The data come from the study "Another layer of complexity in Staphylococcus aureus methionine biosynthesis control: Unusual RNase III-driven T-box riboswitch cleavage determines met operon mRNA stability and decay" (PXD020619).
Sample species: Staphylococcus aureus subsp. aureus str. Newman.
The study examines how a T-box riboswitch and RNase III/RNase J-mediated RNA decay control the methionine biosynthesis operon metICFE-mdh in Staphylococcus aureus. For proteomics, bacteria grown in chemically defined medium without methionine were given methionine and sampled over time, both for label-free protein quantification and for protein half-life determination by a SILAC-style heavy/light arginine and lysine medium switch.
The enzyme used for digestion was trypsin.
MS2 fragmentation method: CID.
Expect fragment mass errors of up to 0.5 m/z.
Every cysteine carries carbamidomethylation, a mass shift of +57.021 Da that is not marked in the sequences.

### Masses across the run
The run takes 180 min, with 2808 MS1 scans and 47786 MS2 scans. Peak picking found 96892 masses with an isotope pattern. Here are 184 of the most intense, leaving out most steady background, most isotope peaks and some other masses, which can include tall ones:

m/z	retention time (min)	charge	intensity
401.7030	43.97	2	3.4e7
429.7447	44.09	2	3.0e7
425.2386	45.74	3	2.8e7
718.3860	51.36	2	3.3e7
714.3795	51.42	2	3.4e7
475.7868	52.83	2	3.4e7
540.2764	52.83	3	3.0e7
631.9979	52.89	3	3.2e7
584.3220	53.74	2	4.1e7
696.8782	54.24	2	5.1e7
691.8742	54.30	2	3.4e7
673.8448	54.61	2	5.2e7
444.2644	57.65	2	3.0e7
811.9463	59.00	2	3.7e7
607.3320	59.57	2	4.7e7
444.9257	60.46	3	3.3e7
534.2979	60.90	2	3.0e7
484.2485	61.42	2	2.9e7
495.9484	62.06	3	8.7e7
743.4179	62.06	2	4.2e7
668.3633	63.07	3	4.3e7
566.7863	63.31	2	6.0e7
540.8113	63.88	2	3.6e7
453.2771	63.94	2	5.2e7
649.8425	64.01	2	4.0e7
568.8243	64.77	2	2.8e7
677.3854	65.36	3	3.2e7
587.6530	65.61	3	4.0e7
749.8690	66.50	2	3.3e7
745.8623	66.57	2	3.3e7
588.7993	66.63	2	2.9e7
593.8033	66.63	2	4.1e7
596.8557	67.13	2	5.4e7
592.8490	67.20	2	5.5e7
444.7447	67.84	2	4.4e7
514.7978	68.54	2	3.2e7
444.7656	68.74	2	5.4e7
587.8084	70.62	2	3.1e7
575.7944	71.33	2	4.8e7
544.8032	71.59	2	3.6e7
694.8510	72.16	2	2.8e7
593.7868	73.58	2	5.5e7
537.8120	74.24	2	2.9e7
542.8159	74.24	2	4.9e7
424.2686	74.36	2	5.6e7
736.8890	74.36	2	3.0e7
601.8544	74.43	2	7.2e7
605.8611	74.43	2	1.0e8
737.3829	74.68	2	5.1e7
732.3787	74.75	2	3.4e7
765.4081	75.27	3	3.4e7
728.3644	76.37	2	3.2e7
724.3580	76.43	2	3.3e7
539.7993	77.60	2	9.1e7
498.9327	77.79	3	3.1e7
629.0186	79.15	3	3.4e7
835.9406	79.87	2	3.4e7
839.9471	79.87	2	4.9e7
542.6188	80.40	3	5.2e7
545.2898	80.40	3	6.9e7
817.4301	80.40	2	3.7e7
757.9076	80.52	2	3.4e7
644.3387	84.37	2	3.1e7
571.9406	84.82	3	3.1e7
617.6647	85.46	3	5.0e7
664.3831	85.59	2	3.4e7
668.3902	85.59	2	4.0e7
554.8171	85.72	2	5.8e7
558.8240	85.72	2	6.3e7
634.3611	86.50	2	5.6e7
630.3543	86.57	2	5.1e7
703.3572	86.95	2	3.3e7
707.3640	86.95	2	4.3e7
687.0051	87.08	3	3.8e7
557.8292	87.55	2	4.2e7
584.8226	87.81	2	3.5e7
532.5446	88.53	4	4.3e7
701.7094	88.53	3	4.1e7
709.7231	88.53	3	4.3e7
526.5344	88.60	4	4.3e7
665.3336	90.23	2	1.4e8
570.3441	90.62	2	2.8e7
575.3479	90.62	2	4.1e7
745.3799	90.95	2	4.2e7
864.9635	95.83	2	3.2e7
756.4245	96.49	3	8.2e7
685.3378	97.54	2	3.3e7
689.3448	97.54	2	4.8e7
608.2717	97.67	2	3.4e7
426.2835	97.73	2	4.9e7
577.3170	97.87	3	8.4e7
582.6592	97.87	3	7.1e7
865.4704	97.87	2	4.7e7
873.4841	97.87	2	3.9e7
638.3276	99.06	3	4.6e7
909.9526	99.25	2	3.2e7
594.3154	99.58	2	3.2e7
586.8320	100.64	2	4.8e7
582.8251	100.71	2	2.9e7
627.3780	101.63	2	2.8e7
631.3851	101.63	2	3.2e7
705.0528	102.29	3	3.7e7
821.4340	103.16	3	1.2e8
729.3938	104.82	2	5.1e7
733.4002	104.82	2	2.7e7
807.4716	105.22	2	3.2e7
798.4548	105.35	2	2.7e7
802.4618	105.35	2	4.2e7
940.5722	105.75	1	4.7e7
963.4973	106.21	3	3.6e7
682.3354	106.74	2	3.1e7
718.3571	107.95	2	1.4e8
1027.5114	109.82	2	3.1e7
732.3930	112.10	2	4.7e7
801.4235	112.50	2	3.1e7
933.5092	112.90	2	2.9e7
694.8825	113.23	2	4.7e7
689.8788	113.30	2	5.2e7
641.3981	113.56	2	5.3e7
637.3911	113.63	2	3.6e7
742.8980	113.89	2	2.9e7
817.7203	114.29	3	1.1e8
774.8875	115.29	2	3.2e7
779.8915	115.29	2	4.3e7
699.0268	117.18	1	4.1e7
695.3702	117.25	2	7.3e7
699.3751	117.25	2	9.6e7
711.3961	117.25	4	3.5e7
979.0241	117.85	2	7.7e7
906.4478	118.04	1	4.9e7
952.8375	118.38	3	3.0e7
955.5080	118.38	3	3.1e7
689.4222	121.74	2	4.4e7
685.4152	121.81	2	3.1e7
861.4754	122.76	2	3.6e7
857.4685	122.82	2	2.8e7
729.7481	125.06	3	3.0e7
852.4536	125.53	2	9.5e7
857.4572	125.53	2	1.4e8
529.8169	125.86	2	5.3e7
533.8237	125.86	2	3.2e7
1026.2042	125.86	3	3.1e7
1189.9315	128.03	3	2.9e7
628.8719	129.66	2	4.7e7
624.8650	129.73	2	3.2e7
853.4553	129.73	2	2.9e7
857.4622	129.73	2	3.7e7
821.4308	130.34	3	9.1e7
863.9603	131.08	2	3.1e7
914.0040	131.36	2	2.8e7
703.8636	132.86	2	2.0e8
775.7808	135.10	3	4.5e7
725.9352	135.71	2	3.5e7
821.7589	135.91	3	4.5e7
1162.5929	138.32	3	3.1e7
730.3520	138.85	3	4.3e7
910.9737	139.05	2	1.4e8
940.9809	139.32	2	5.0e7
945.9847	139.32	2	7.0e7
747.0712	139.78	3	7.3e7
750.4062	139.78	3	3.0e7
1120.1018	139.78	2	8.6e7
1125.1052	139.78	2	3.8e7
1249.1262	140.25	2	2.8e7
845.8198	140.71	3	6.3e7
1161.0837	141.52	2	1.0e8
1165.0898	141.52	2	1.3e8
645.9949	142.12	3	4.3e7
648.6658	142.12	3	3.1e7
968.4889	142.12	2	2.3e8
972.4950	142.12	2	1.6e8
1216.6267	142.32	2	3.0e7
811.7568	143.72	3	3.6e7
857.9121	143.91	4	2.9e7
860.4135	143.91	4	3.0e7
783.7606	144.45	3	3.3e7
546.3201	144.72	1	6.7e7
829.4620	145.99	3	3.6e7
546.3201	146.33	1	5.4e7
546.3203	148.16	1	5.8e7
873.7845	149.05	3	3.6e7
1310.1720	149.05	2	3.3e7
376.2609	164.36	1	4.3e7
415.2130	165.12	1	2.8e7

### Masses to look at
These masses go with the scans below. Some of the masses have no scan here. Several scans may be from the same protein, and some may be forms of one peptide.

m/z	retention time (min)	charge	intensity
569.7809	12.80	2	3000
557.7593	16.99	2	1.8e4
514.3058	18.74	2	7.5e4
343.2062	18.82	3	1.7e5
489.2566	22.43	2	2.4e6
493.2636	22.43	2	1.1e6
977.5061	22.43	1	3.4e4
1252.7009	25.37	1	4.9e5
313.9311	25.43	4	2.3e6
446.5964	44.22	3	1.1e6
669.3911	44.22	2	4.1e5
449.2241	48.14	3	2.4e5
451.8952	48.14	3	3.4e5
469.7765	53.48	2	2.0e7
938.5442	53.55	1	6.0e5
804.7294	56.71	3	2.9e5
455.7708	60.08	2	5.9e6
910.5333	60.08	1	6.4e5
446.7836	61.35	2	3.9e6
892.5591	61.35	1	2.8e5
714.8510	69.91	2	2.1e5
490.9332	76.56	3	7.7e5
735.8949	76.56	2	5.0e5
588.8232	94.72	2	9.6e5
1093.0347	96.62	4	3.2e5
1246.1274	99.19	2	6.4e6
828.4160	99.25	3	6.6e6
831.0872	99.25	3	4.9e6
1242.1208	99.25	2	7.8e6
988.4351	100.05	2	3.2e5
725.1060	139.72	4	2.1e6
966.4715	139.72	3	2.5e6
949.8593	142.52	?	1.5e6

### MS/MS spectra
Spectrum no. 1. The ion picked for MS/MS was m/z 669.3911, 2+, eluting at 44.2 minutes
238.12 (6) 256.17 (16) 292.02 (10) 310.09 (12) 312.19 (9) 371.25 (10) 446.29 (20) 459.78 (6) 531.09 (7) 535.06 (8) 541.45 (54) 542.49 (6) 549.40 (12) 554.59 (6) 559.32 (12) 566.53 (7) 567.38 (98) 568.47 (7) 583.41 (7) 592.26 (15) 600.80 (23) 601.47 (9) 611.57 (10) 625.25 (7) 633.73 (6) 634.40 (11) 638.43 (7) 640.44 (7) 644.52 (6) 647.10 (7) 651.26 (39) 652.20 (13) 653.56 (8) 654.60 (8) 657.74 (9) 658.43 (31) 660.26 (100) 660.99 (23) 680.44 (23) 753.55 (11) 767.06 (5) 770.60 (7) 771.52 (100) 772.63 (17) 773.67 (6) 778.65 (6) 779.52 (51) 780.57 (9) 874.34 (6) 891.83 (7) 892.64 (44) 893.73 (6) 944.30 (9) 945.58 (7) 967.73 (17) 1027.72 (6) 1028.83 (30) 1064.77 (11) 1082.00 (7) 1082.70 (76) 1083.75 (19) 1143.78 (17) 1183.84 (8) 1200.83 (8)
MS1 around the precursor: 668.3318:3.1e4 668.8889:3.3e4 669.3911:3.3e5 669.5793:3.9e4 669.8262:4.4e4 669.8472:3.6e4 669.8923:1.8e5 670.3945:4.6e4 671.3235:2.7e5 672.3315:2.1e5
Assignments:
| m/z | ion |
|---|---|
| 256.17 | y2 +TK(+8.01) |
| 371.25 | y3 +D |
| 567.38 | y5 +PV |
| 680.44 | y6 +L |
| 779.52 | y7 +V |
| 892.64 | y8 +I |
| 1028.83 | y9 +K(+8.01) |
| 1143.78 | y10 +D |
| 1200.83 | y11 +G |
| 310.09 | b3 +HGD |
| 446.29 | b4 +K(+8.01) |
| 559.32 | b5 +I |
| 658.43 | b6 +V |
| 771.52 | b7 +L |
| 967.73 | b9 +PV |
| 1082.70 | b10 +D |
| 549.40 | y5-18 |
| 292.02 | b3-18 |
| 541.45 | b5-18 |
| 640.44 | b6-18 |
| 753.55 | b7-18 |
| 1183.84 | b11 or y11-17 |
| 660.26 | p-18^2+ |
| 542.49 | b5-18 13C |
| 568.47 | y5 13C |
| 772.63 | b7 13C |
| 780.57 | y7 13C |
| 893.73 | y8 13C |
| 1083.75 | b10 13C |
Best match: HGDK(+8.01)IVLPVDTK(+8.01) [99%]
Source protein: Phosphoglycerate kinase (pgk, A6QF82)

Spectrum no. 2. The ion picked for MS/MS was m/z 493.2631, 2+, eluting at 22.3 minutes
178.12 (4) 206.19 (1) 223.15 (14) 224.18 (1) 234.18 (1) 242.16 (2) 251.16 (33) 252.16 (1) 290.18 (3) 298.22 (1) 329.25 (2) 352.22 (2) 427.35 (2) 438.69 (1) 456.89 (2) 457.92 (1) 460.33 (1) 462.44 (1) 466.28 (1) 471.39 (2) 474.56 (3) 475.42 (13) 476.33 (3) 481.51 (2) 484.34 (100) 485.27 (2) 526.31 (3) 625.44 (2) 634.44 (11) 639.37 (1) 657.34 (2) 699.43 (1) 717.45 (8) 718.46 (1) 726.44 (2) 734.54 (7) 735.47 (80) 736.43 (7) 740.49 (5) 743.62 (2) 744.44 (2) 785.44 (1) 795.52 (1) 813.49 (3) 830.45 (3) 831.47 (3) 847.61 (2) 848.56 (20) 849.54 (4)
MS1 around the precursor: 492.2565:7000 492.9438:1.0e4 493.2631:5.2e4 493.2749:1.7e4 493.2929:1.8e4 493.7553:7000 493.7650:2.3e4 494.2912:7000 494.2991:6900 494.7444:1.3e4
Assignments:
| m/z | ion |
|---|---|
| 634.44 | y6 |
| 735.47 | y7 +T |
| 848.56 | y8 +L |
| 251.16 | b2 +HL |
| 657.34 | b6 |
| 744.44 | b7 +S |
| 717.45 | y7-18 |
| 830.45 | y8-18 |
| 726.44 | b7-18 |
| 813.49 | b8-18 |
| 223.15 | a2 |
| 484.34 | p-18^2+ |
| 736.43 | y7 13C |
| 849.54 | y8 13C |
Best match: HLTGTFSSK(+8.01) [99%]
Source protein: Uncharacterized protein (NWMN_0677, A0A0H3K7H0)

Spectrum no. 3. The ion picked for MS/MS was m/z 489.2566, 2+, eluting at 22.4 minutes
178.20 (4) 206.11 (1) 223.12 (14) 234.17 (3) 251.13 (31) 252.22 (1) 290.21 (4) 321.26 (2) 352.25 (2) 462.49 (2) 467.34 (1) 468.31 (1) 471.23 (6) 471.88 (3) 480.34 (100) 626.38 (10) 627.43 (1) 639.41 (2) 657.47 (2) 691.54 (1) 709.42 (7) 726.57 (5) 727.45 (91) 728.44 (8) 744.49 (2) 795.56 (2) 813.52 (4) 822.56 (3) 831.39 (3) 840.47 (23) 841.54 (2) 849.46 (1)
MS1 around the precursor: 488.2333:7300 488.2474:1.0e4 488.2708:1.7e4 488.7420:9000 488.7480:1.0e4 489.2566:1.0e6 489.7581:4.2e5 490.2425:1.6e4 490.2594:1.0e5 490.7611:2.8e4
Against scan 2, the neutral mass is about 8.01 Da lighter. The peaks in common include that scan's b2 and b7. Moved by the same mass: scan 2's y6 to 626.38, y7 to 727.45, y8 to 840.47.
Assignments:
| m/z | ion |
|---|---|
| 234.17 | y2 +SK |
| 321.26 | y3 +S |
| 626.38 | y6 +GTF |
| 727.45 | y7 +T |
| 840.47 | y8 +L |
| 251.13 | b2 +HL |
| 352.25 | b3 +T |
| 744.49 | b7 |
| 831.39 | b8 +S |
| 709.42 | y7-18 |
| 822.56 | y8-18 |
| 639.41 | b6-18 |
| 813.52 | b8-18 |
| 223.12 | a2 |
| 480.34 | p-18^2+ |
| 627.43 | y6 13C |
| 728.44 | y7 13C |
| 841.54 | y8 13C |
Best match: HLTGTFSSK [99%]
Source protein: Uncharacterized protein (NWMN_0677, A0A0H3K7H0)

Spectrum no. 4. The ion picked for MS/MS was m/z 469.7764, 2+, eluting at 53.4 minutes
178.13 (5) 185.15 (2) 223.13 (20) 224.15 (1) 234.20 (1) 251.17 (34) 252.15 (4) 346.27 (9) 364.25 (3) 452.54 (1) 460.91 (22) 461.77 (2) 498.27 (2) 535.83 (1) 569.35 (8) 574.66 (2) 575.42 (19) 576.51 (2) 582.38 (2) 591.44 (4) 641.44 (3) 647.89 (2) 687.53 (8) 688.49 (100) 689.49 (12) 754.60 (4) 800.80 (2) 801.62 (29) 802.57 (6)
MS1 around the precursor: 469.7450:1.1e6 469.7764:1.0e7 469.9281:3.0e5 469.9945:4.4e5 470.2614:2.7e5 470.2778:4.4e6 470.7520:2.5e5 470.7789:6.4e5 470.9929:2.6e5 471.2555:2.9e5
Assignments:
| m/z | ion |
|---|---|
| 185.15 | y1 +R(+10.01) |
| 575.42 | y4 +NYL |
| 688.49 | y5 +L |
| 801.62 | y6 +L |
| 251.17 | b2 +HL |
| 364.25 | b3 +L |
| 641.44 | b5 +NY |
| 754.60 | b6 +L |
| 346.27 | b3-18 |
| 223.13 | a2 |
| 460.91 | p-18^2+ |
| 576.51 | y4 13C |
| 689.49 | y5 13C |
| 802.57 | y6 13C |
Best match: HLLNYLR(+10.01) [99%]
Source protein: Small ribosomal subunit protein uS15 (rpsO, A6QGH2)

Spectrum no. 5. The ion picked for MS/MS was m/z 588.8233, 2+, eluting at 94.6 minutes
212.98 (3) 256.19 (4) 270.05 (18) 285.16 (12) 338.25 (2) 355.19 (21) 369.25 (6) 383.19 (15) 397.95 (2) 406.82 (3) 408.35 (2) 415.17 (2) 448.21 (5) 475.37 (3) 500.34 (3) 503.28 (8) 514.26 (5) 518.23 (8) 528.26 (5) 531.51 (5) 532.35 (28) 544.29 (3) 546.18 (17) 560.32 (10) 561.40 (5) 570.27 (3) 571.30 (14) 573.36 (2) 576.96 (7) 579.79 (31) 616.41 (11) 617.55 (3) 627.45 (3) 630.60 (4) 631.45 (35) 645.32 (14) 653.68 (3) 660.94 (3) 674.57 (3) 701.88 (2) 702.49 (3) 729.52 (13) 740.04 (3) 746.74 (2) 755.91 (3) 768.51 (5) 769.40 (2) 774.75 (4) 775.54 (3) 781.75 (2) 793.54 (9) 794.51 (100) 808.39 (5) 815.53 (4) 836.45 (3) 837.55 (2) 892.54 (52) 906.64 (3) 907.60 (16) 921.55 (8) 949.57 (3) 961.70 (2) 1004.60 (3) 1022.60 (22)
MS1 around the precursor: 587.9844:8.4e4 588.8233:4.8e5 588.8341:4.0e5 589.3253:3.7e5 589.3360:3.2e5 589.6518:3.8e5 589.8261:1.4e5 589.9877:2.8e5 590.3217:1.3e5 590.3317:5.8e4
Assignments:
| m/z | ion |
|---|---|
| 256.19 | y2 +TK(+8.01) |
| 369.25 | y3 +L |
| 532.35 | y4 +Y |
| 631.45 | y5 +V |
| 794.51 | y6 +Y |
| 907.60 | y7 +L |
| 560.32 | y9^2+ +PD |
| 270.05 | b3 +GPD |
| 383.19 | b4 +L |
| 546.18 | b5 +Y |
| 645.32 | b6 +V |
| 808.39 | b7 +Y |
| 921.55 | b8 +L |
| 514.26 | y4-18 |
| 528.26 | b5-18 |
| 355.19 | a4 |
| 1022.60 | y8 or b9 |
| 579.79 | p-18^2+ |
Best match: GPDLYVYLTK(+8.01) [99%]
Source protein: Uncharacterized protein (NWMN_0677, A0A0H3K7H0)

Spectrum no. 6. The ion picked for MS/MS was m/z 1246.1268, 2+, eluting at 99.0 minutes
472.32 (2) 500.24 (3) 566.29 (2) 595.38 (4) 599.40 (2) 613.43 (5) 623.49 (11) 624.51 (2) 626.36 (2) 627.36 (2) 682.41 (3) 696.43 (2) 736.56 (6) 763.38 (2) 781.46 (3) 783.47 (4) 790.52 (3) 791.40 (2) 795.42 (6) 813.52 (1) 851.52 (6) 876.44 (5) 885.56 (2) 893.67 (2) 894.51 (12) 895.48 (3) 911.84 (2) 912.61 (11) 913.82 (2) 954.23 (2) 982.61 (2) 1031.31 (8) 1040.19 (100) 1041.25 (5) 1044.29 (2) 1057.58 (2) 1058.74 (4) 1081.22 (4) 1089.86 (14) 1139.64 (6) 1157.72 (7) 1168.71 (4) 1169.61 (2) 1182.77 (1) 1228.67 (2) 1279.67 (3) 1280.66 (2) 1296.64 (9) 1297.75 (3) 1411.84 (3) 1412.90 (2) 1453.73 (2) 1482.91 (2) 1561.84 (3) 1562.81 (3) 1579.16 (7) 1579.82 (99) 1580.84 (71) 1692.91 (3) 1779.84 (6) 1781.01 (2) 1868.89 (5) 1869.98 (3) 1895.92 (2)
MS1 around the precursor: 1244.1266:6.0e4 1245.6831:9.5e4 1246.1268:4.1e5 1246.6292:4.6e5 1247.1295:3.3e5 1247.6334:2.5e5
Assignments:
| m/z | ion |
|---|---|
| 566.29 | y5 |
| 623.49 | y6 +G |
| 736.56 | y7 +I |
| 851.52 | y8 +D |
| 982.61 | y9 +M |
| 1168.71 | y11 +EG |
| 1296.64 | y12 +Q |
| 1411.84 | y13 +D |
| 1482.91 | y14 +A |
| 1579.82 | y15 +P |
| 790.52 | y15^2+ |
| 1692.91 | y16 +I |
| 1779.84 | y17 +S |
| 1040.19 | y20^2+ +PSD |
| 1089.86 | y21^2+ +V |
| 912.61 | b9 |
| 1868.89 | b18 |
| 1279.67 | y12-17 |
| 1561.84 | y15-18 |
| 781.46 | b8-18 |
| 894.51 | b9-18 |
| 624.51 | y6 13C |
| 895.48 | b9-18 13C |
| 1169.61 | y11 13C |
| 1280.66 | y12-17 13C |
| 1297.75 | y12 13C |
| 1412.90 | y13 13C |
| 1580.84 | y15 13C |
| 1781.01 | y17 13C |
| 1869.98 | b18 13C |
Best match: ITVVPSDSIPADQEGMDIGPNTVK(+8.01) [99%]
Source protein: Phosphoglycerate kinase (pgk, A6QF82)

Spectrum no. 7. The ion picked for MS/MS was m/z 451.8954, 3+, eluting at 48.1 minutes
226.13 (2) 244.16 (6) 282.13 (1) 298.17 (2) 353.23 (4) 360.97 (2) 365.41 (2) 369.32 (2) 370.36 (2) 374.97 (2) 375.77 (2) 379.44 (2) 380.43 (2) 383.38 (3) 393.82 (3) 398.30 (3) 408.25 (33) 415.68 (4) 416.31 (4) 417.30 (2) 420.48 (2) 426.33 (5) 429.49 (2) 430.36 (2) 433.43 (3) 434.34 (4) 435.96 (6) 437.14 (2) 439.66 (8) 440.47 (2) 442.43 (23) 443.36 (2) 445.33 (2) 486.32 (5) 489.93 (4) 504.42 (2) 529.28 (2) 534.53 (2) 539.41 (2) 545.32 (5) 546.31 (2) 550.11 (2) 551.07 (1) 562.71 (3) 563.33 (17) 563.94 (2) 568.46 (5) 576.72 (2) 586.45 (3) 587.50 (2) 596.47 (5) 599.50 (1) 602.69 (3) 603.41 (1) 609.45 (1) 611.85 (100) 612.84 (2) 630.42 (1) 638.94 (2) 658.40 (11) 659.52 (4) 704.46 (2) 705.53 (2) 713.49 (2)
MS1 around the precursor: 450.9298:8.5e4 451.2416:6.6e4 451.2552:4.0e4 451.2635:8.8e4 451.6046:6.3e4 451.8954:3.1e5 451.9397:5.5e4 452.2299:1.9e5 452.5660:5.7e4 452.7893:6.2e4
Assignments:
| m/z | ion |
|---|---|
| 568.46 | y5 |
| 353.23 | y6^2+ +H |
| 489.93 | y9^2+ +SSV |
| 563.33 | y10^2+ +F |
| 611.85 | y11^2+ +P |
| 408.25 | y11^3+ |
| 442.43 | b8-18^2+ |
Best match: MPFSSVHDAQVK(+8.01) [99%]
Source protein: Uncharacterized protein (NWMN_2376, A0A0H3KIR9)

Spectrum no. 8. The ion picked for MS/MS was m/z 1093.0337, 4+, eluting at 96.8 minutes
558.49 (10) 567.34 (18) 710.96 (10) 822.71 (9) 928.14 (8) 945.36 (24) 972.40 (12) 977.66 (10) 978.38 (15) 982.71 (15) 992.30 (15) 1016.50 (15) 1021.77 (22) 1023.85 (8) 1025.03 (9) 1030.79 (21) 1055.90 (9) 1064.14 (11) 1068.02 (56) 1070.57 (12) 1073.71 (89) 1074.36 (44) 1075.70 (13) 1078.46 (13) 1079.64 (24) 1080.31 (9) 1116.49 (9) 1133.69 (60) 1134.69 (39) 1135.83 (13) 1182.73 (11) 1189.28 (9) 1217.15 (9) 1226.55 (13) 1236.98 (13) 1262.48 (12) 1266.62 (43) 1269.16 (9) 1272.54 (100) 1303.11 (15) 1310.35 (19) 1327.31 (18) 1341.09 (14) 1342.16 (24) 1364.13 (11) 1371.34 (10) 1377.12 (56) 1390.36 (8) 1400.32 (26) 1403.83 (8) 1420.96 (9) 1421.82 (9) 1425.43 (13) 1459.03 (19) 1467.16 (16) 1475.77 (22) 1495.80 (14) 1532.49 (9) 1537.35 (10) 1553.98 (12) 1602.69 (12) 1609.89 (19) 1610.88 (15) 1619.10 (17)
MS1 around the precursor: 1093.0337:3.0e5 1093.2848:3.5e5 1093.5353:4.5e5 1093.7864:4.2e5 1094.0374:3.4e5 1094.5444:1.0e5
Assignments:
| m/z | ion |
|---|---|
| 1133.69 | y9 |
| 567.34 | y9^2+ |
| 1262.48 | y10 +E |
| 710.96 | y12^2+ +GT |
| 1377.12 | y36^3+ |
| 1619.10 | b29^2+ |
| 1021.77 | y26^3+ or b9 |
| 1134.69 | y9 13C |
Best match: QLSNISYTNNATFPAYHR(+10.01)PTSPDYTVGTEPLTQQTYFK(+8.01) [75%]
Source protein: Alpha-keto-acid decarboxylase (ipdC, A0A0H3KDI8), if the peptide is right

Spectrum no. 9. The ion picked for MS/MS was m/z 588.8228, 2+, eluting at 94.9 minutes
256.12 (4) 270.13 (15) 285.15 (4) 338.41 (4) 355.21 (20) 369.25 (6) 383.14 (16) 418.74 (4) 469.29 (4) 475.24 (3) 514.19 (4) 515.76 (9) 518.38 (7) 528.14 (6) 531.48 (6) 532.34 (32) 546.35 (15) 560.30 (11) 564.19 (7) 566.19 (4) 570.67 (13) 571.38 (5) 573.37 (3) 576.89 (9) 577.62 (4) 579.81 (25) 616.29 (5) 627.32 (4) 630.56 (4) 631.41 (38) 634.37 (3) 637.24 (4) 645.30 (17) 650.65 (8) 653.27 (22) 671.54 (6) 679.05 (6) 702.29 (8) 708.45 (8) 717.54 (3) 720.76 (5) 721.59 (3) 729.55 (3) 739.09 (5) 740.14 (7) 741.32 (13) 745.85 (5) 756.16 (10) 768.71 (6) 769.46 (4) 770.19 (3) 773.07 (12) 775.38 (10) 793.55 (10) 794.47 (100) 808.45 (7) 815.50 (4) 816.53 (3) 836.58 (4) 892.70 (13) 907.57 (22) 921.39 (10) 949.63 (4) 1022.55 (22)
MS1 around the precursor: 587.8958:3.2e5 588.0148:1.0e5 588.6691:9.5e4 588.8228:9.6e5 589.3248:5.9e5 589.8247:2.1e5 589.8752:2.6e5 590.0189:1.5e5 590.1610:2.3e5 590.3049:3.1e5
Same precursor as scan 5 and at about the same time. Shared peaks include scan 5's b8, y2, y3, y4, y5, y6, y7 and y9^2+.
Assignments:
| m/z | ion |
|---|---|
| 256.12 | y2 +TK(+8.01) |
| 369.25 | y3 +L |
| 532.34 | y4 +Y |
| 631.41 | y5 +V |
| 794.47 | y6 +Y |
| 907.57 | y7 +L |
| 560.30 | y9^2+ +PD |
| 270.13 | b3 +GPD |
| 383.14 | b4 +L |
| 546.35 | b5 +Y |
| 645.30 | b6 +V |
| 808.45 | b7 +Y |
| 921.39 | b8 +L |
| 627.32 | b6-18 |
| 355.21 | a4 |
| 1022.55 | y8 or b9 |
| 579.81 | p-18^2+ |
Best match: GPDLYVYLTK(+8.01) [99%]
Source protein: Uncharacterized protein (NWMN_0677, A0A0H3K7H0)

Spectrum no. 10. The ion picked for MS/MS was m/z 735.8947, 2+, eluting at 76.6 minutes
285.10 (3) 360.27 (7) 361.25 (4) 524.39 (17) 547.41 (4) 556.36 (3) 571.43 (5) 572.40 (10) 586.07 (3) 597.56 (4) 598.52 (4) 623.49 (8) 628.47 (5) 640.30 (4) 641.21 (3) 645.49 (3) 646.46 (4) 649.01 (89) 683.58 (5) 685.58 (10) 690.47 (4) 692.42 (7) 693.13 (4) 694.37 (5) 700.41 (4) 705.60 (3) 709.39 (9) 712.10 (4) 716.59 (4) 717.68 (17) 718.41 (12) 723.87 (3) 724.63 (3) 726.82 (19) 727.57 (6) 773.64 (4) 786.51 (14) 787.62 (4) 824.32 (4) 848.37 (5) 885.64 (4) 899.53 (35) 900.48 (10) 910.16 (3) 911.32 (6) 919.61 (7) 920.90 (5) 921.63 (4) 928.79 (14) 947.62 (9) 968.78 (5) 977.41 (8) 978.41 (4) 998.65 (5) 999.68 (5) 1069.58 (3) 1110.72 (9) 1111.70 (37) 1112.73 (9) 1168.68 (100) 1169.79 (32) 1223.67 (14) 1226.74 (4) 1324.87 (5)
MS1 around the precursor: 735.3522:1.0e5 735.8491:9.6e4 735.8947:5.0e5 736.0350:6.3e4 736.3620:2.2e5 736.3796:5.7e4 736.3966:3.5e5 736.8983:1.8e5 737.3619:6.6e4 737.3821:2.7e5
Assignments:
| m/z | ion |
|---|---|
| 524.39 | y4 |
| 623.49 | y5 +V |
| 786.51 | y6 +Y |
| 899.53 | y7 +L |
| 1111.70 | y9 +PD |
| 1168.68 | y10 +G |
| 649.01 | y11^2+ +K |
| 692.42 | y12^2+ +S |
| 360.27 | b4 |
| 572.40 | b6 +PD |
| 685.58 | b7 +L |
| 848.37 | b8 +Y |
| 947.62 | b9 +V |
| 1110.72 | b10 +Y |
| 1223.67 | b11 +L |
| 1324.87 | b12 +T |
| 919.61 | a9 |
| 726.82 | p-18^2+ |
| 787.62 | y6 13C |
| 900.48 | y7 13C |
| 1112.73 | y9 13C |
| 1169.79 | y10 13C |
Best match: SSKGPDLYVYLTK [99%]
Source protein: Uncharacterized protein (NWMN_0677, A0A0H3K7H0)

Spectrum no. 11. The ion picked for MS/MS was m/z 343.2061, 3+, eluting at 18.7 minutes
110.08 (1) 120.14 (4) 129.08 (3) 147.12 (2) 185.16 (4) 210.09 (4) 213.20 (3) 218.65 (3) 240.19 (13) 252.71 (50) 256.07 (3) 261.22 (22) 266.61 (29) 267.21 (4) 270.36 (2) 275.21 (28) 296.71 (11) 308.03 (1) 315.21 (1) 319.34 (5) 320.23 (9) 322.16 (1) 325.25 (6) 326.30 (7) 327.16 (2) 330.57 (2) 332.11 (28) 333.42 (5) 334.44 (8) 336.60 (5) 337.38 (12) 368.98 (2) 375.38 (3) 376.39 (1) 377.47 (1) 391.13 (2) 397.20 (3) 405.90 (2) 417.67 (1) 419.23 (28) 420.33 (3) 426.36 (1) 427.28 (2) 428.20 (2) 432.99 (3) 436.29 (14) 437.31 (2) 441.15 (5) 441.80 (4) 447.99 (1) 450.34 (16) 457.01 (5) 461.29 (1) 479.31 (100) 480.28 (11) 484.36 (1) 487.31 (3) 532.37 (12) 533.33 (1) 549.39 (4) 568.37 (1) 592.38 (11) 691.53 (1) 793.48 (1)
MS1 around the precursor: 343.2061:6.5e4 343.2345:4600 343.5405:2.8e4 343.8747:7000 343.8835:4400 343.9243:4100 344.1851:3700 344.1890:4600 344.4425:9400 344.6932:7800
Assignments:
| m/z | ion |
|---|---|
| 147.12 | y1 +K |
| 275.21 | y3 +GA |
| 332.11 | y4 +G |
| 479.31 | y5 +F |
| 240.19 | y5^2+ |
| 592.38 | y6 +I |
| 296.71 | y6^2+ |
| 450.34 | y9^2+ +AHV |
| 436.29 | b4 |
| 218.65 | b4^2+ |
| 549.39 | b5 +I |
| 320.23 | b3-17 |
| 419.23 | b4-17 |
| 532.37 | b5-17 |
| 120.14 | F immonium |
| 420.33 | b4-17 13C |
| 437.31 | b4 13C |
| 480.28 | y5 13C |
| 533.33 | b5-17 13C |
Best match: KAHVIFGGAK [99%]
Source protein: Uncharacterized protein (NWMN_0677, A0A0H3K7H0)

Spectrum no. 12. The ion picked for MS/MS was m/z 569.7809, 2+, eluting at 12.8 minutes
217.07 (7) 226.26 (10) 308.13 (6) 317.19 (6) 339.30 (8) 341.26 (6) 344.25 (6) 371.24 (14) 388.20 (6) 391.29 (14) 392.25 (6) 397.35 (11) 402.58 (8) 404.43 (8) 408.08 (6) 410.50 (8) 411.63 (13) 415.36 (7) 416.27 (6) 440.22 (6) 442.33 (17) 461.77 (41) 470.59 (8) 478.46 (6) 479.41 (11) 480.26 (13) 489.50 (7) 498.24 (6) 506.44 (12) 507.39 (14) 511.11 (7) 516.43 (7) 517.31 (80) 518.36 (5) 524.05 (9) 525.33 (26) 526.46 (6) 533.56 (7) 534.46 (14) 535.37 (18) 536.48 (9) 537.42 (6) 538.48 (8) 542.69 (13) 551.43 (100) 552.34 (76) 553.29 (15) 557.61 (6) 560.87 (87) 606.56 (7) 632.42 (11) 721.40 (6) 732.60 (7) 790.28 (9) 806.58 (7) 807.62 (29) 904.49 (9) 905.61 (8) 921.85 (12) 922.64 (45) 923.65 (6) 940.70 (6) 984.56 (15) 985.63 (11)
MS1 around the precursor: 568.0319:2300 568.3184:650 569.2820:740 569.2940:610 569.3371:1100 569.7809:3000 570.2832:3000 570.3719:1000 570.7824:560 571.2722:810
Assignments:
| m/z | ion |
|---|---|
| 371.24 | y3 +TDK(+8.01) |
| 507.39 | y4 +K(+8.01) |
| 606.56 | y5 +V |
| 807.62 | y7 +SN |
| 404.43 | y7^2+ |
| 922.64 | y8 +D |
| 461.77 | y8^2+ |
| 217.07 | b2 +SE |
| 632.42 | b6 |
| 984.56 | b9 +K(+8.01)TD |
| 489.50 | y4-18 |
| 391.29 | a4 |
| 560.87 | p-18^2+ |
| 923.65 | y8 13C |
| 985.63 | b9 13C |
Best match: SEDSNVK(+8.01)TDK(+8.01) [99%]
Source protein: Uncharacterized protein (NWMN_0677, A0A0H3K7H0)

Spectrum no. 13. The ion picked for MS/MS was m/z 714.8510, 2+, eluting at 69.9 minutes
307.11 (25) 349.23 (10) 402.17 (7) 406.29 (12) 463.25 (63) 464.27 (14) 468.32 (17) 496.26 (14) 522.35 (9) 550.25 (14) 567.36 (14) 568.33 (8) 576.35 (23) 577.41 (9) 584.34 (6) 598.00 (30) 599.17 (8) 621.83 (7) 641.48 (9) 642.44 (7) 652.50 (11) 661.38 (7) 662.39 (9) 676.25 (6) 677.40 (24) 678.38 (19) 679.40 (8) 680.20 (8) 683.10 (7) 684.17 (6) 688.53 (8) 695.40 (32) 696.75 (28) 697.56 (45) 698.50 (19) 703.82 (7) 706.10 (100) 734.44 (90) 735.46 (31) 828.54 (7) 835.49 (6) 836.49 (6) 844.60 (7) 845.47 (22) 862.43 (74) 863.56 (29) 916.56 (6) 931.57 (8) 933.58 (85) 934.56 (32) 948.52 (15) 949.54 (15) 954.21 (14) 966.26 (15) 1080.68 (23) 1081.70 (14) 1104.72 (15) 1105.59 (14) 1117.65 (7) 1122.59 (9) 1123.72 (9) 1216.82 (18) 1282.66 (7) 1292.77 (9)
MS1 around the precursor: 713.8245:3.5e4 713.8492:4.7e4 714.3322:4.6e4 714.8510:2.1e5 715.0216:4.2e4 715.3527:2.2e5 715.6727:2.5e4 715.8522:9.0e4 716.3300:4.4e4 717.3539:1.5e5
Assignments:
| m/z | ion |
|---|---|
| 307.11 | y2 +CK |
| 406.29 | y3 +V |
| 463.25 | y4 +G |
| 576.35 | y5 +I |
| 677.40 | y6 +T |
| 734.44 | y7 +G |
| 862.43 | y8 +Q |
| 933.58 | y9 +A |
| 1080.68 | y10 +F |
| 598.00 | y11^2+ +N |
| 641.48 | y12^2+ +S |
| 349.23 | b3 +FSN |
| 496.26 | b4 +F |
| 567.36 | b5 +A |
| 695.40 | b6 +Q |
| 1122.59 | b11 |
| 1282.66 | b12 +C |
| 844.60 | y8-18 |
| 845.47 | y8-17 |
| 916.56 | y9-17 |
| 550.25 | b5-17 |
| 835.49 | b8-18 |
| 836.49 | b8-17 |
| 948.52 | b9-18 |
| 1104.72 | b11-18 |
| 468.32 | a4 |
| 706.10 | p-18^2+ |
| 464.27 | y4 13C |
| 577.41 | y5 13C |
| 735.46 | y7 13C |
| 863.56 | y8 13C |
| 934.56 | y9 13C |
| 1081.70 | y10 13C |
Best match: FSNFAQGTIGVCK [99%]
Source protein: Phosphoglycerate kinase (pgk, A6QF82)

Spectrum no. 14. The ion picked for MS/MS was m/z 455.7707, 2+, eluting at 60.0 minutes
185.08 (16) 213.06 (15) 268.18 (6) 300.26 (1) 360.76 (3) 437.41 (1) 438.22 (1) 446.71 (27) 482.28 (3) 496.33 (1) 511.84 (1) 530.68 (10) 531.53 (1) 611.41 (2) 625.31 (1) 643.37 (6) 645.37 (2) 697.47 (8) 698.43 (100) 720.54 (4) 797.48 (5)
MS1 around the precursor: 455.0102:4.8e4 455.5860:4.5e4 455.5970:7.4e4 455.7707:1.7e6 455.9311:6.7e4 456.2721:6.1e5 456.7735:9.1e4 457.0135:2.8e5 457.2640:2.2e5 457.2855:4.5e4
Assignments:
| m/z | ion |
|---|---|
| 268.18 | y2 +LK(+8.01) |
| 698.43 | y6 |
| 797.48 | y7 +V |
| 213.06 | b2 +IV |
| 300.26 | b3 +S |
| 643.37 | b6 +DLD |
| 625.31 | b6-18 |
| 185.08 | a2 |
| 446.71 | p-18^2+ |
Best match: IVSDLDLK(+8.01) [99%]
Source protein: Phosphoglycerate kinase (pgk, A6QF82)

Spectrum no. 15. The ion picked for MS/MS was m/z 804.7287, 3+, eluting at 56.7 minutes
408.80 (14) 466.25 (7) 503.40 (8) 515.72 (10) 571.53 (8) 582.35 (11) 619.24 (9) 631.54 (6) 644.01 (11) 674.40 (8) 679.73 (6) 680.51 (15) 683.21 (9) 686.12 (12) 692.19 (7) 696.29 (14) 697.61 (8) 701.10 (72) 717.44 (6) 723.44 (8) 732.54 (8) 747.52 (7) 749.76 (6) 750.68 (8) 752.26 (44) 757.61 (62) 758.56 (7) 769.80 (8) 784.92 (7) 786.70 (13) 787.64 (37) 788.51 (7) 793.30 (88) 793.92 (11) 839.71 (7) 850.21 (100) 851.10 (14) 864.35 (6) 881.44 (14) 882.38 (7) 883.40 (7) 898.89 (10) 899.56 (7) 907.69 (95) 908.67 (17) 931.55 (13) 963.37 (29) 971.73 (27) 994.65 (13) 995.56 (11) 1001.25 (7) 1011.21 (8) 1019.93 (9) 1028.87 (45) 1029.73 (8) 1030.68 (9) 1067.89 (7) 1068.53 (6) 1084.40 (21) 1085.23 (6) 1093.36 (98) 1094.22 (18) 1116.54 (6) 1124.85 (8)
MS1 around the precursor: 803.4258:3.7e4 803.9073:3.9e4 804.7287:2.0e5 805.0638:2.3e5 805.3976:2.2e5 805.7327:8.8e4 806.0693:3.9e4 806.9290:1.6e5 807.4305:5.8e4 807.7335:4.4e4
Assignments:
| m/z | ion |
|---|---|
| 503.40 | y4 |
| 631.54 | y5 +K |
| 408.80 | y7^2+ +NA |
| 931.55 | y8 +D |
| 466.25 | y8^2+ |
| 1030.68 | y9 +V |
| 644.01 | y11^2+ +QQ |
| 701.10 | y12^2+ +N |
| 757.61 | y13^2+ +I |
| 850.21 | y15^2+ +GQ |
| 907.69 | y16^2+ +D |
| 971.73 | y17^2+ +Q |
| 1028.87 | y18^2+ +N |
| 1093.36 | y19^2+ +E |
| 582.35 | b5-17 |
| 696.29 | b6-18 |
| 881.44 | b8-18 |
Best match: QVENQDGQINQQVDNAKENIK [99%]
Source protein: Uncharacterized protein (NWMN_2332, A0A0H3KAC7)

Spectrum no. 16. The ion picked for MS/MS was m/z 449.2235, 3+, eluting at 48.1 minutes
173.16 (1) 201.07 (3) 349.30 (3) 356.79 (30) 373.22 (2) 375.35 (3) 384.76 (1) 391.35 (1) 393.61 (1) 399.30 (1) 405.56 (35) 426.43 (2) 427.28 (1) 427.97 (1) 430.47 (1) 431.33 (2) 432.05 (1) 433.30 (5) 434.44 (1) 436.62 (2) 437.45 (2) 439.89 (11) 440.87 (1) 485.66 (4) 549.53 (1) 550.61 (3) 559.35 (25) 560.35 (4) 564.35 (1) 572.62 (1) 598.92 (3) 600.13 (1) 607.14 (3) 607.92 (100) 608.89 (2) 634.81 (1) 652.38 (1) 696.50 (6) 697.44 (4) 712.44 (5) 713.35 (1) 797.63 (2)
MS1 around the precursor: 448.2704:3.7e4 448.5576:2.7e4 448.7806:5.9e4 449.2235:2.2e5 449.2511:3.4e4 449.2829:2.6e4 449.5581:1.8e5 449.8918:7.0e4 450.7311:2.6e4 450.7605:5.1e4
Against scan 7, this peptide measures about 8.02 Da lighter. Moved by the same mass, divided by the ion's charge: scan 7's y6^2+ to 349.30, y9^2+ to 485.66, y10^2+ to 559.35, y11^2+ to 607.92, y11^3+ to 405.56.
Assignments:
| m/z | ion |
|---|---|
| 349.30 | y6^2+ |
| 485.66 | y9^2+ +SSV |
| 559.35 | y10^2+ +F |
| 607.92 | y11^2+ +P |
| 405.56 | y11^3+ |
| 433.30 | y8-18^2+ |
| 598.92 | y11-18^2+ |
| 201.07 | a2 |
Best match: MPFSSVHDAQVK [99%]
Source protein: Uncharacterized protein (NWMN_2376, A0A0H3KIR9)

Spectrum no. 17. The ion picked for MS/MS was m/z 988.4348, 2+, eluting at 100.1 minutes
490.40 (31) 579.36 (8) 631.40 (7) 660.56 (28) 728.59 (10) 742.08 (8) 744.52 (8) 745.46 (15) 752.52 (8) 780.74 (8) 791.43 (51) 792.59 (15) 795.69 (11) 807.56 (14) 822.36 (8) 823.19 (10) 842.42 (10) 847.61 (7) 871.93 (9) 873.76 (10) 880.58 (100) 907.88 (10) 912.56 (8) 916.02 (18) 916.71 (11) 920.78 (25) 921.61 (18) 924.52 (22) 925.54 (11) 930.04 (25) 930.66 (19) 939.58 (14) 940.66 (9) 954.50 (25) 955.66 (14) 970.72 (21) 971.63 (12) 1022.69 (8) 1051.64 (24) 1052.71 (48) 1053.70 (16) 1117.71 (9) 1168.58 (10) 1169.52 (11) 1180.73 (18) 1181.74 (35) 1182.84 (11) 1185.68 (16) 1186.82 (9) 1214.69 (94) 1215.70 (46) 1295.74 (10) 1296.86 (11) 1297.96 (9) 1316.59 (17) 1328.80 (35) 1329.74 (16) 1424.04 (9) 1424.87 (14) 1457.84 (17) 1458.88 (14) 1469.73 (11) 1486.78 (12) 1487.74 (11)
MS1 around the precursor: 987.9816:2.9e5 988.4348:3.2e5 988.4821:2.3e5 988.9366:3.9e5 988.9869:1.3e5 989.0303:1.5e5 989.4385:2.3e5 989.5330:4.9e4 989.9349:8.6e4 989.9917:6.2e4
Assignments:
| m/z | ion |
|---|---|
| 490.40 | y4 |
| 660.56 | y6 +GI |
| 791.43 | y7 +M |
| 954.50 | y8 +Y |
| 1117.71 | y9 +Y |
| 1214.69 | y10 +P |
| 1328.80 | y11 +N |
| 1457.84 | y12 +E |
| 924.52 | y15^2+ +FNE |
| 1022.69 | b9 |
| 1185.68 | b10 +Y |
| 1316.59 | b11 +M |
| 1486.78 | b13 +GI |
| 631.40 | b6-17 |
| 744.52 | b7-18 |
| 745.46 | b7-17 |
| 1168.58 | b10-17 |
| 1469.73 | b13-17 |
| 792.59 | y7 13C |
| 955.66 | y8 13C |
| 1186.82 | b10 13C |
| 1215.70 | y10 13C |
| 1329.74 | y11 13C |
| 1458.88 | y12 13C |
| 1487.74 | b13 13C |
Best match: GAFNEENPYYMGIYDGK(+8.01) [99%]
Source protein: Alpha-keto-acid decarboxylase (ipdC, A0A0H3KDI8)

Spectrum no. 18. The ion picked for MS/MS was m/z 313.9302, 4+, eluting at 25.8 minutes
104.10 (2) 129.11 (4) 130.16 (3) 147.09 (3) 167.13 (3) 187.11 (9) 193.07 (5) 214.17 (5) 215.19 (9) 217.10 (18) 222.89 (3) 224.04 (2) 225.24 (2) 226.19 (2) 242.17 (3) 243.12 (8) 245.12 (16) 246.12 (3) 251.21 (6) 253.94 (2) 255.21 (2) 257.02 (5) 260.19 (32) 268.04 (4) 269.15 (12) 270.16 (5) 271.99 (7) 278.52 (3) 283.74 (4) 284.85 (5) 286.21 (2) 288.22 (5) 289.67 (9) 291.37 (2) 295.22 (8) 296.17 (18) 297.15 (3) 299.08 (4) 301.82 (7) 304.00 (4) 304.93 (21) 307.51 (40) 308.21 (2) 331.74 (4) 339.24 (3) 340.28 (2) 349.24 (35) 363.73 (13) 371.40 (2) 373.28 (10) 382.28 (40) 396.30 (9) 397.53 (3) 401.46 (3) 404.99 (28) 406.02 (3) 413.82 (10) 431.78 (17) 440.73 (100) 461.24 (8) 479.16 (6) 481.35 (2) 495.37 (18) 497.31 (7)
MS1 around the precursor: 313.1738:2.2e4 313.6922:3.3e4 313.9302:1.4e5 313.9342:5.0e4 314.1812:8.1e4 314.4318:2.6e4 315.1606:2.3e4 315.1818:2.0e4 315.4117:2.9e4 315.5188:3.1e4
Assignments:
| m/z | ion |
|---|---|
| 147.09 | y1 +K |
| 373.28 | y3 +II |
| 187.11 | y3^2+ |
| 440.73 | b7^2+ |
| 431.78 | b7-18^2+ |
| 260.19 | y2 or b2 |
| 104.10 | M immonium |
Best match: KMSEKEFIIK [85%]
Source protein: Phage protein (EIG94_15560, A0A2I7Y964)

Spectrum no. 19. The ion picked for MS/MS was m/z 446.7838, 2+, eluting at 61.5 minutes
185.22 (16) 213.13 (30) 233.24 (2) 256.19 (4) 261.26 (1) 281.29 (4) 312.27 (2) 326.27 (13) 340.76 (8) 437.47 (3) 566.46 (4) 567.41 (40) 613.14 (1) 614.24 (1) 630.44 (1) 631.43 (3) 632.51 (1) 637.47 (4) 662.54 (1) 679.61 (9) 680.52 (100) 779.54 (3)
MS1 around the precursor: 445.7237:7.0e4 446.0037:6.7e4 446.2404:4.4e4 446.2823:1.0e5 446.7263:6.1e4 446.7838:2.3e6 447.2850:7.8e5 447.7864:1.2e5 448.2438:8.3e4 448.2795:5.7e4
Against scan 1, the neutral mass is about 445.21 Da lighter. Shared peaks include scan 1's y2, y5, y6 and y7. Shifted by that mass: scan 1's b6 to 213.13 (b2 here), b7 to 326.27 (b3 here), b10 to 637.47 (b6 here).
Assignments:
| m/z | ion |
|---|---|
| 256.19 | y2 +TK(+8.01) |
| 567.41 | y5 +PVD |
| 680.52 | y6 +L |
| 340.76 | y6^2+ |
| 779.54 | y7 +V |
| 213.13 | b2 +IV |
| 326.27 | b3 +L |
| 637.47 | b6 +PVD |
| 185.22 | a2 |
Best match: IVLPVDTK(+8.01) [99%]
Source protein: Phosphoglycerate kinase (pgk, A6QF82)

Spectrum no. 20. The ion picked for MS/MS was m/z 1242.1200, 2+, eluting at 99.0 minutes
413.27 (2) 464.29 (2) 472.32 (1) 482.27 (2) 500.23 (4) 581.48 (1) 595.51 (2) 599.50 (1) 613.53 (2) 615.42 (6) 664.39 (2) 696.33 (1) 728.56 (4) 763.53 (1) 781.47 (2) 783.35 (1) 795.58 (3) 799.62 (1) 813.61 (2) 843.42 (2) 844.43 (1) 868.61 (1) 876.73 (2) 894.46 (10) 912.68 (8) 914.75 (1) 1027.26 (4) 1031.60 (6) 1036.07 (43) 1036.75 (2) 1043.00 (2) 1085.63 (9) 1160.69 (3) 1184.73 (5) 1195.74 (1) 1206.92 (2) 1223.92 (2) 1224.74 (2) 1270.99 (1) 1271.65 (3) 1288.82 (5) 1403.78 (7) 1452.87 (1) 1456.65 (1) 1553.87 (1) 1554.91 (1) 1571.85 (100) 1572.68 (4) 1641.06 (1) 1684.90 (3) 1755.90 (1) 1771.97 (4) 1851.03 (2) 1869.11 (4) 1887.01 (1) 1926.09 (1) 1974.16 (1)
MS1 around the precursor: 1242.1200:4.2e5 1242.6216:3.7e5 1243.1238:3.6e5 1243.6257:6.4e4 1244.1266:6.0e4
Relative to scan 6, this peptide measures about 8.01 Da lighter. The peaks in common include that scan's b9 and b18. Moved by the same mass: scan 6's y6 to 615.42, y7 to 728.56, y11 to 1160.69, y12 to 1288.82, y13 to 1403.78.
Assignments:
| m/z | ion |
|---|---|
| 615.42 | y6 |
| 728.56 | y7 +I |
| 1031.60 | y10 +GMD |
| 1160.69 | y11 +E |
| 1288.82 | y12 +Q |
| 1403.78 | y13 +D |
| 1571.85 | y15 +PA |
| 1684.90 | y16 +I |
| 1771.97 | y17 +S |
| 1036.07 | y20^2+ +PSD |
| 1085.63 | y21^2+ +V |
| 413.27 | b4 |
| 912.68 | b9 |
| 1195.74 | b12 +PAD |
| 1452.87 | b14 +QE |
| 1755.90 | b17 +GMD |
| 1869.11 | b18 +I |
| 1271.65 | y12-17 |
| 1553.87 | y15-18 |
| 1027.26 | y20-18^2+ |
| 894.46 | b9-18 |
| 1851.03 | b18-18 |
| 1572.68 | y15 13C |
Best match: ITVVPSDSIPADQEGMDIGPNTVK [99%]
Source protein: Phosphoglycerate kinase (pgk, A6QF82)

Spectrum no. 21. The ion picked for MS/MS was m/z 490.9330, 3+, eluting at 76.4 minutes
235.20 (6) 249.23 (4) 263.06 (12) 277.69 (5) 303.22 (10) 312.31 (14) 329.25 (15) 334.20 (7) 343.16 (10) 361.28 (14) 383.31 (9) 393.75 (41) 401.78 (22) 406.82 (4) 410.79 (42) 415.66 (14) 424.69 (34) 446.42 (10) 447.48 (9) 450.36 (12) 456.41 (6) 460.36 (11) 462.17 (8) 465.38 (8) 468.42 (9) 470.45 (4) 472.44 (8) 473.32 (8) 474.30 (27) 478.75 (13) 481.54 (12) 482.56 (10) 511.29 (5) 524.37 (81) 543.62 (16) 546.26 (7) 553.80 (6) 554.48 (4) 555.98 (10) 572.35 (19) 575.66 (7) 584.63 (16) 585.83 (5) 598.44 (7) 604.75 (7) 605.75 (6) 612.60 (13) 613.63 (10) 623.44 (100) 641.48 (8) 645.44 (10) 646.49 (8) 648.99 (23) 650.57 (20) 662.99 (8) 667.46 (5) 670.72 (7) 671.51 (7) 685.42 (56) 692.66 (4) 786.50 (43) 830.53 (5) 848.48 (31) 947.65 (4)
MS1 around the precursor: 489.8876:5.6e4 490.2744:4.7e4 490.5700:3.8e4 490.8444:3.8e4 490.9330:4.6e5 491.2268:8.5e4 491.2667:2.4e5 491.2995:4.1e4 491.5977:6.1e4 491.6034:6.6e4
Same neutral mass as scan 10, in a different charge state and at about the same time. The peaks in common include scan 10's b7, b8, b9, y4, y5, y6, y11^2+ and y12^2+.
Assignments:
| m/z | ion |
|---|---|
| 361.28 | y3 +LTK |
| 524.37 | y4 +Y |
| 623.44 | y5 +V |
| 312.31 | y5^2+ |
| 786.50 | y6 +Y |
| 393.75 | y6^2+ |
| 450.36 | y7^2+ +L |
| 648.99 | y11^2+ |
| 692.66 | y12^2+ +S |
| 462.17 | y12^3+ |
| 303.22 | b3 +SSK |
| 572.35 | b6 +GPD |
| 685.42 | b7 +L |
| 848.48 | b8 +Y |
| 424.69 | b8^2+ |
| 947.65 | b9 +V |
| 474.30 | b9^2+ |
| 555.98 | b10^2+ +Y |
| 612.60 | b11^2+ +L |
| 662.99 | b12^2+ +T |
| 277.69 | b6-18^2+ |
| 667.46 | b7-18 |
| 334.20 | b7-18^2+ |
| 830.53 | b8-18 |
| 465.38 | b9-18^2+ |
| 343.16 | b7^2+ or b4-17 |
Best match: SSKGPDLYVYLTK [99%]
Source protein: Uncharacterized protein (NWMN_0677, A0A0H3K7H0)

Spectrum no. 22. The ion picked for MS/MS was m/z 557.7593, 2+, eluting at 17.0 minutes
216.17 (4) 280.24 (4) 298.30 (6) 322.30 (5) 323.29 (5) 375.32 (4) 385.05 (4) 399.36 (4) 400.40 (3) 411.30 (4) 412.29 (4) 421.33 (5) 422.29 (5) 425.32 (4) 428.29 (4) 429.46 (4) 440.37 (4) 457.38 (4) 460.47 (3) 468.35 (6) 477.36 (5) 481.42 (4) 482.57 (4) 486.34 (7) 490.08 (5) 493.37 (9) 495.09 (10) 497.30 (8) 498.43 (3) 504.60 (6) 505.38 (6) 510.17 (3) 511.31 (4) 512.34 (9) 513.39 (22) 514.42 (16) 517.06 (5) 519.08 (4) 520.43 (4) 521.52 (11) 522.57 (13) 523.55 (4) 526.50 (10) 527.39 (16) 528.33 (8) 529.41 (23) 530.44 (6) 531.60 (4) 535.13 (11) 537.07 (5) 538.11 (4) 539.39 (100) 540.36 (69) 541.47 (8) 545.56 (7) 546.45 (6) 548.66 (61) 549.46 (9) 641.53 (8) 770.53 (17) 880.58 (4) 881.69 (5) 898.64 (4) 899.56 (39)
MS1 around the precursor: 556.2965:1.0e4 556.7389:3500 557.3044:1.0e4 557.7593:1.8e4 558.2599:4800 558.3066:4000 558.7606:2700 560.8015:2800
Assignments: nothing assigned
Best match: unassigned

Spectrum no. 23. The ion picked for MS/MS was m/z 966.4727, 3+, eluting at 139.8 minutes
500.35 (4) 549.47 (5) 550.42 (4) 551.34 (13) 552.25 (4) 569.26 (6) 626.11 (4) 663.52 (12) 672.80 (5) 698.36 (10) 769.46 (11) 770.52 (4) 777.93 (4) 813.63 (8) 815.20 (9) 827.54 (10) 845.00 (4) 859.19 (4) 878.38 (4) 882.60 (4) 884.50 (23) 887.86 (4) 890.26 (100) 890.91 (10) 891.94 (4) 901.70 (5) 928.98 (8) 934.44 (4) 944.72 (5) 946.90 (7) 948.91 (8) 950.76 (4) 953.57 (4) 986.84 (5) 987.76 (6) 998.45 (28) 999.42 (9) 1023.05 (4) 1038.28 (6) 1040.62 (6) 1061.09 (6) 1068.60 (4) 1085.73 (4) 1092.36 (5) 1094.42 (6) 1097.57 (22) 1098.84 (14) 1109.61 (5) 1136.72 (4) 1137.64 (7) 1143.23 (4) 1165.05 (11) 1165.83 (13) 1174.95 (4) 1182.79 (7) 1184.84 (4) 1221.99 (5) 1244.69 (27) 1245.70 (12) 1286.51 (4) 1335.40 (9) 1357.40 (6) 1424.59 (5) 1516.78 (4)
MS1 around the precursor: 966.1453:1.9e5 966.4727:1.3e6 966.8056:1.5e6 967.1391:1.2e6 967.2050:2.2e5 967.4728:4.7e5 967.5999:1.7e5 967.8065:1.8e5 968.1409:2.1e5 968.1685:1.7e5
Assignments:
| m/z | ion |
|---|---|
| 551.34 | y5 |
| 698.36 | y6 +F |
| 769.46 | y7 +A |
| 884.50 | y8 +D |
| 998.45 | y9 +N |
| 1097.57 | y10 +V |
| 1244.69 | y11 +F |
| 815.20 | y15^2+ |
| 1068.60 | y19^2+ |
| 1136.72 | y20^2+ +K(+8.01) |
| 890.26 | y24^3+ |
| 569.26 | b5 |
| 777.93 | b14^2+ |
| 827.54 | b15^2+ +V |
| 950.76 | b17^2+ +FV |
| 1357.40 | b25^2+ |
| 1165.05 | y21^2+ or b21-18^2+ |
| 770.52 | y7 13C |
| 999.42 | y9 13C |
| 1245.70 | y11 13C |
Best match: NDPELGK(+8.01)YWASLGDVFVNDAFGTAHR(+10.01) [99%]
Source protein: Phosphoglycerate kinase (pgk, A6QF82)

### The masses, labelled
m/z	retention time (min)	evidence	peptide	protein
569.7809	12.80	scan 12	SEDSNVK(+8.01)TDK(+8.01)	Uncharacterized protein (A0A0H3K7H0)
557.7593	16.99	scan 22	unassigned	-
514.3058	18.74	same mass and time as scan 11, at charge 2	KAHVIFGGAK	Uncharacterized protein (A0A0H3K7H0)
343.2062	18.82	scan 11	KAHVIFGGAK	Uncharacterized protein (A0A0H3K7H0)
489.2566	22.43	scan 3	HLTGTFSSK	Uncharacterized protein (A0A0H3K7H0)
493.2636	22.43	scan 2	HLTGTFSSK(+8.01)	Uncharacterized protein (A0A0H3K7H0)
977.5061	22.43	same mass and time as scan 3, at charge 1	HLTGTFSSK	Uncharacterized protein (A0A0H3K7H0)
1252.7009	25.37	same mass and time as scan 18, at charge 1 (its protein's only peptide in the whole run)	KMSEKEFIIK	Phage protein (A0A2I7Y964) (rests on one peptide)
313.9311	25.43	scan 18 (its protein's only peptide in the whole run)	KMSEKEFIIK	Phage protein (A0A2I7Y964) (rests on one peptide)
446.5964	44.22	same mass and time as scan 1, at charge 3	HGDK(+8.01)IVLPVDTK(+8.01)	pgk
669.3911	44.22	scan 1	HGDK(+8.01)IVLPVDTK(+8.01)	pgk
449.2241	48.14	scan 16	MPFSSVHDAQVK	Uncharacterized protein (A0A0H3KIR9)
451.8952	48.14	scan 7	MPFSSVHDAQVK(+8.01)	Uncharacterized protein (A0A0H3KIR9)
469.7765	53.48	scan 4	HLLNYLR(+10.01)	rpsO
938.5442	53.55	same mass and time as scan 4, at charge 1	HLLNYLR(+10.01)	rpsO
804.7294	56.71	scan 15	QVENQDGQINQQVDNAKENIK	Uncharacterized protein (A0A0H3KAC7)
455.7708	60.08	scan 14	IVSDLDLK(+8.01)	pgk
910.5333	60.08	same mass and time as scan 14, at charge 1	IVSDLDLK(+8.01)	pgk
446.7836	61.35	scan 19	IVLPVDTK(+8.01)	pgk
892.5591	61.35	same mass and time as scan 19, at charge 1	IVLPVDTK(+8.01)	pgk
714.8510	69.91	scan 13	FSNFAQGTIGVCK	pgk
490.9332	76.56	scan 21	SSKGPDLYVYLTK	Uncharacterized protein (A0A0H3K7H0)
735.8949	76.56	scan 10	SSKGPDLYVYLTK	Uncharacterized protein (A0A0H3K7H0)
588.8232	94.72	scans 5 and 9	GPDLYVYLTK(+8.01)	Uncharacterized protein (A0A0H3K7H0)
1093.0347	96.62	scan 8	QLSNISYTNNATFPAYHR(+10.01)PTSPDYTVGTEPLTQQTYFK(+8.01) (uncertain)	ipdC, if the peptide is right
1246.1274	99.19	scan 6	ITVVPSDSIPADQEGMDIGPNTVK(+8.01)	pgk
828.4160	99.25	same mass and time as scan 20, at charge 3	ITVVPSDSIPADQEGMDIGPNTVK	pgk
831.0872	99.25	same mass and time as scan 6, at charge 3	ITVVPSDSIPADQEGMDIGPNTVK(+8.01)	pgk
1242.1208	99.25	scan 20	ITVVPSDSIPADQEGMDIGPNTVK	pgk
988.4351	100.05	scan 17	GAFNEENPYYMGIYDGK(+8.01)	ipdC
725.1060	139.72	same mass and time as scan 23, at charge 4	NDPELGK(+8.01)YWASLGDVFVNDAFGTAHR(+10.01)	pgk
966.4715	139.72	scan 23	NDPELGK(+8.01)YWASLGDVFVNDAFGTAHR(+10.01)	pgk
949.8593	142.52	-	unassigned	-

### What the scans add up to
- Scans 1, 6, 13, 14, 19, 20 and 23: 6 peptides of Phosphoglycerate kinase (pgk, A6QF82). These scans cover residues 5-12, 131-156, 258-269, 280-303 and 326-338 of its 396 residues.
- Scans 2, 3, 5, 9, 10, 11, 12 and 21: 5 peptides of Uncharacterized protein (NWMN_0677, A0A0H3K7H0). These scans cover residues 39-48, 51-59, 82-94 and 135-144 of its 146 residues.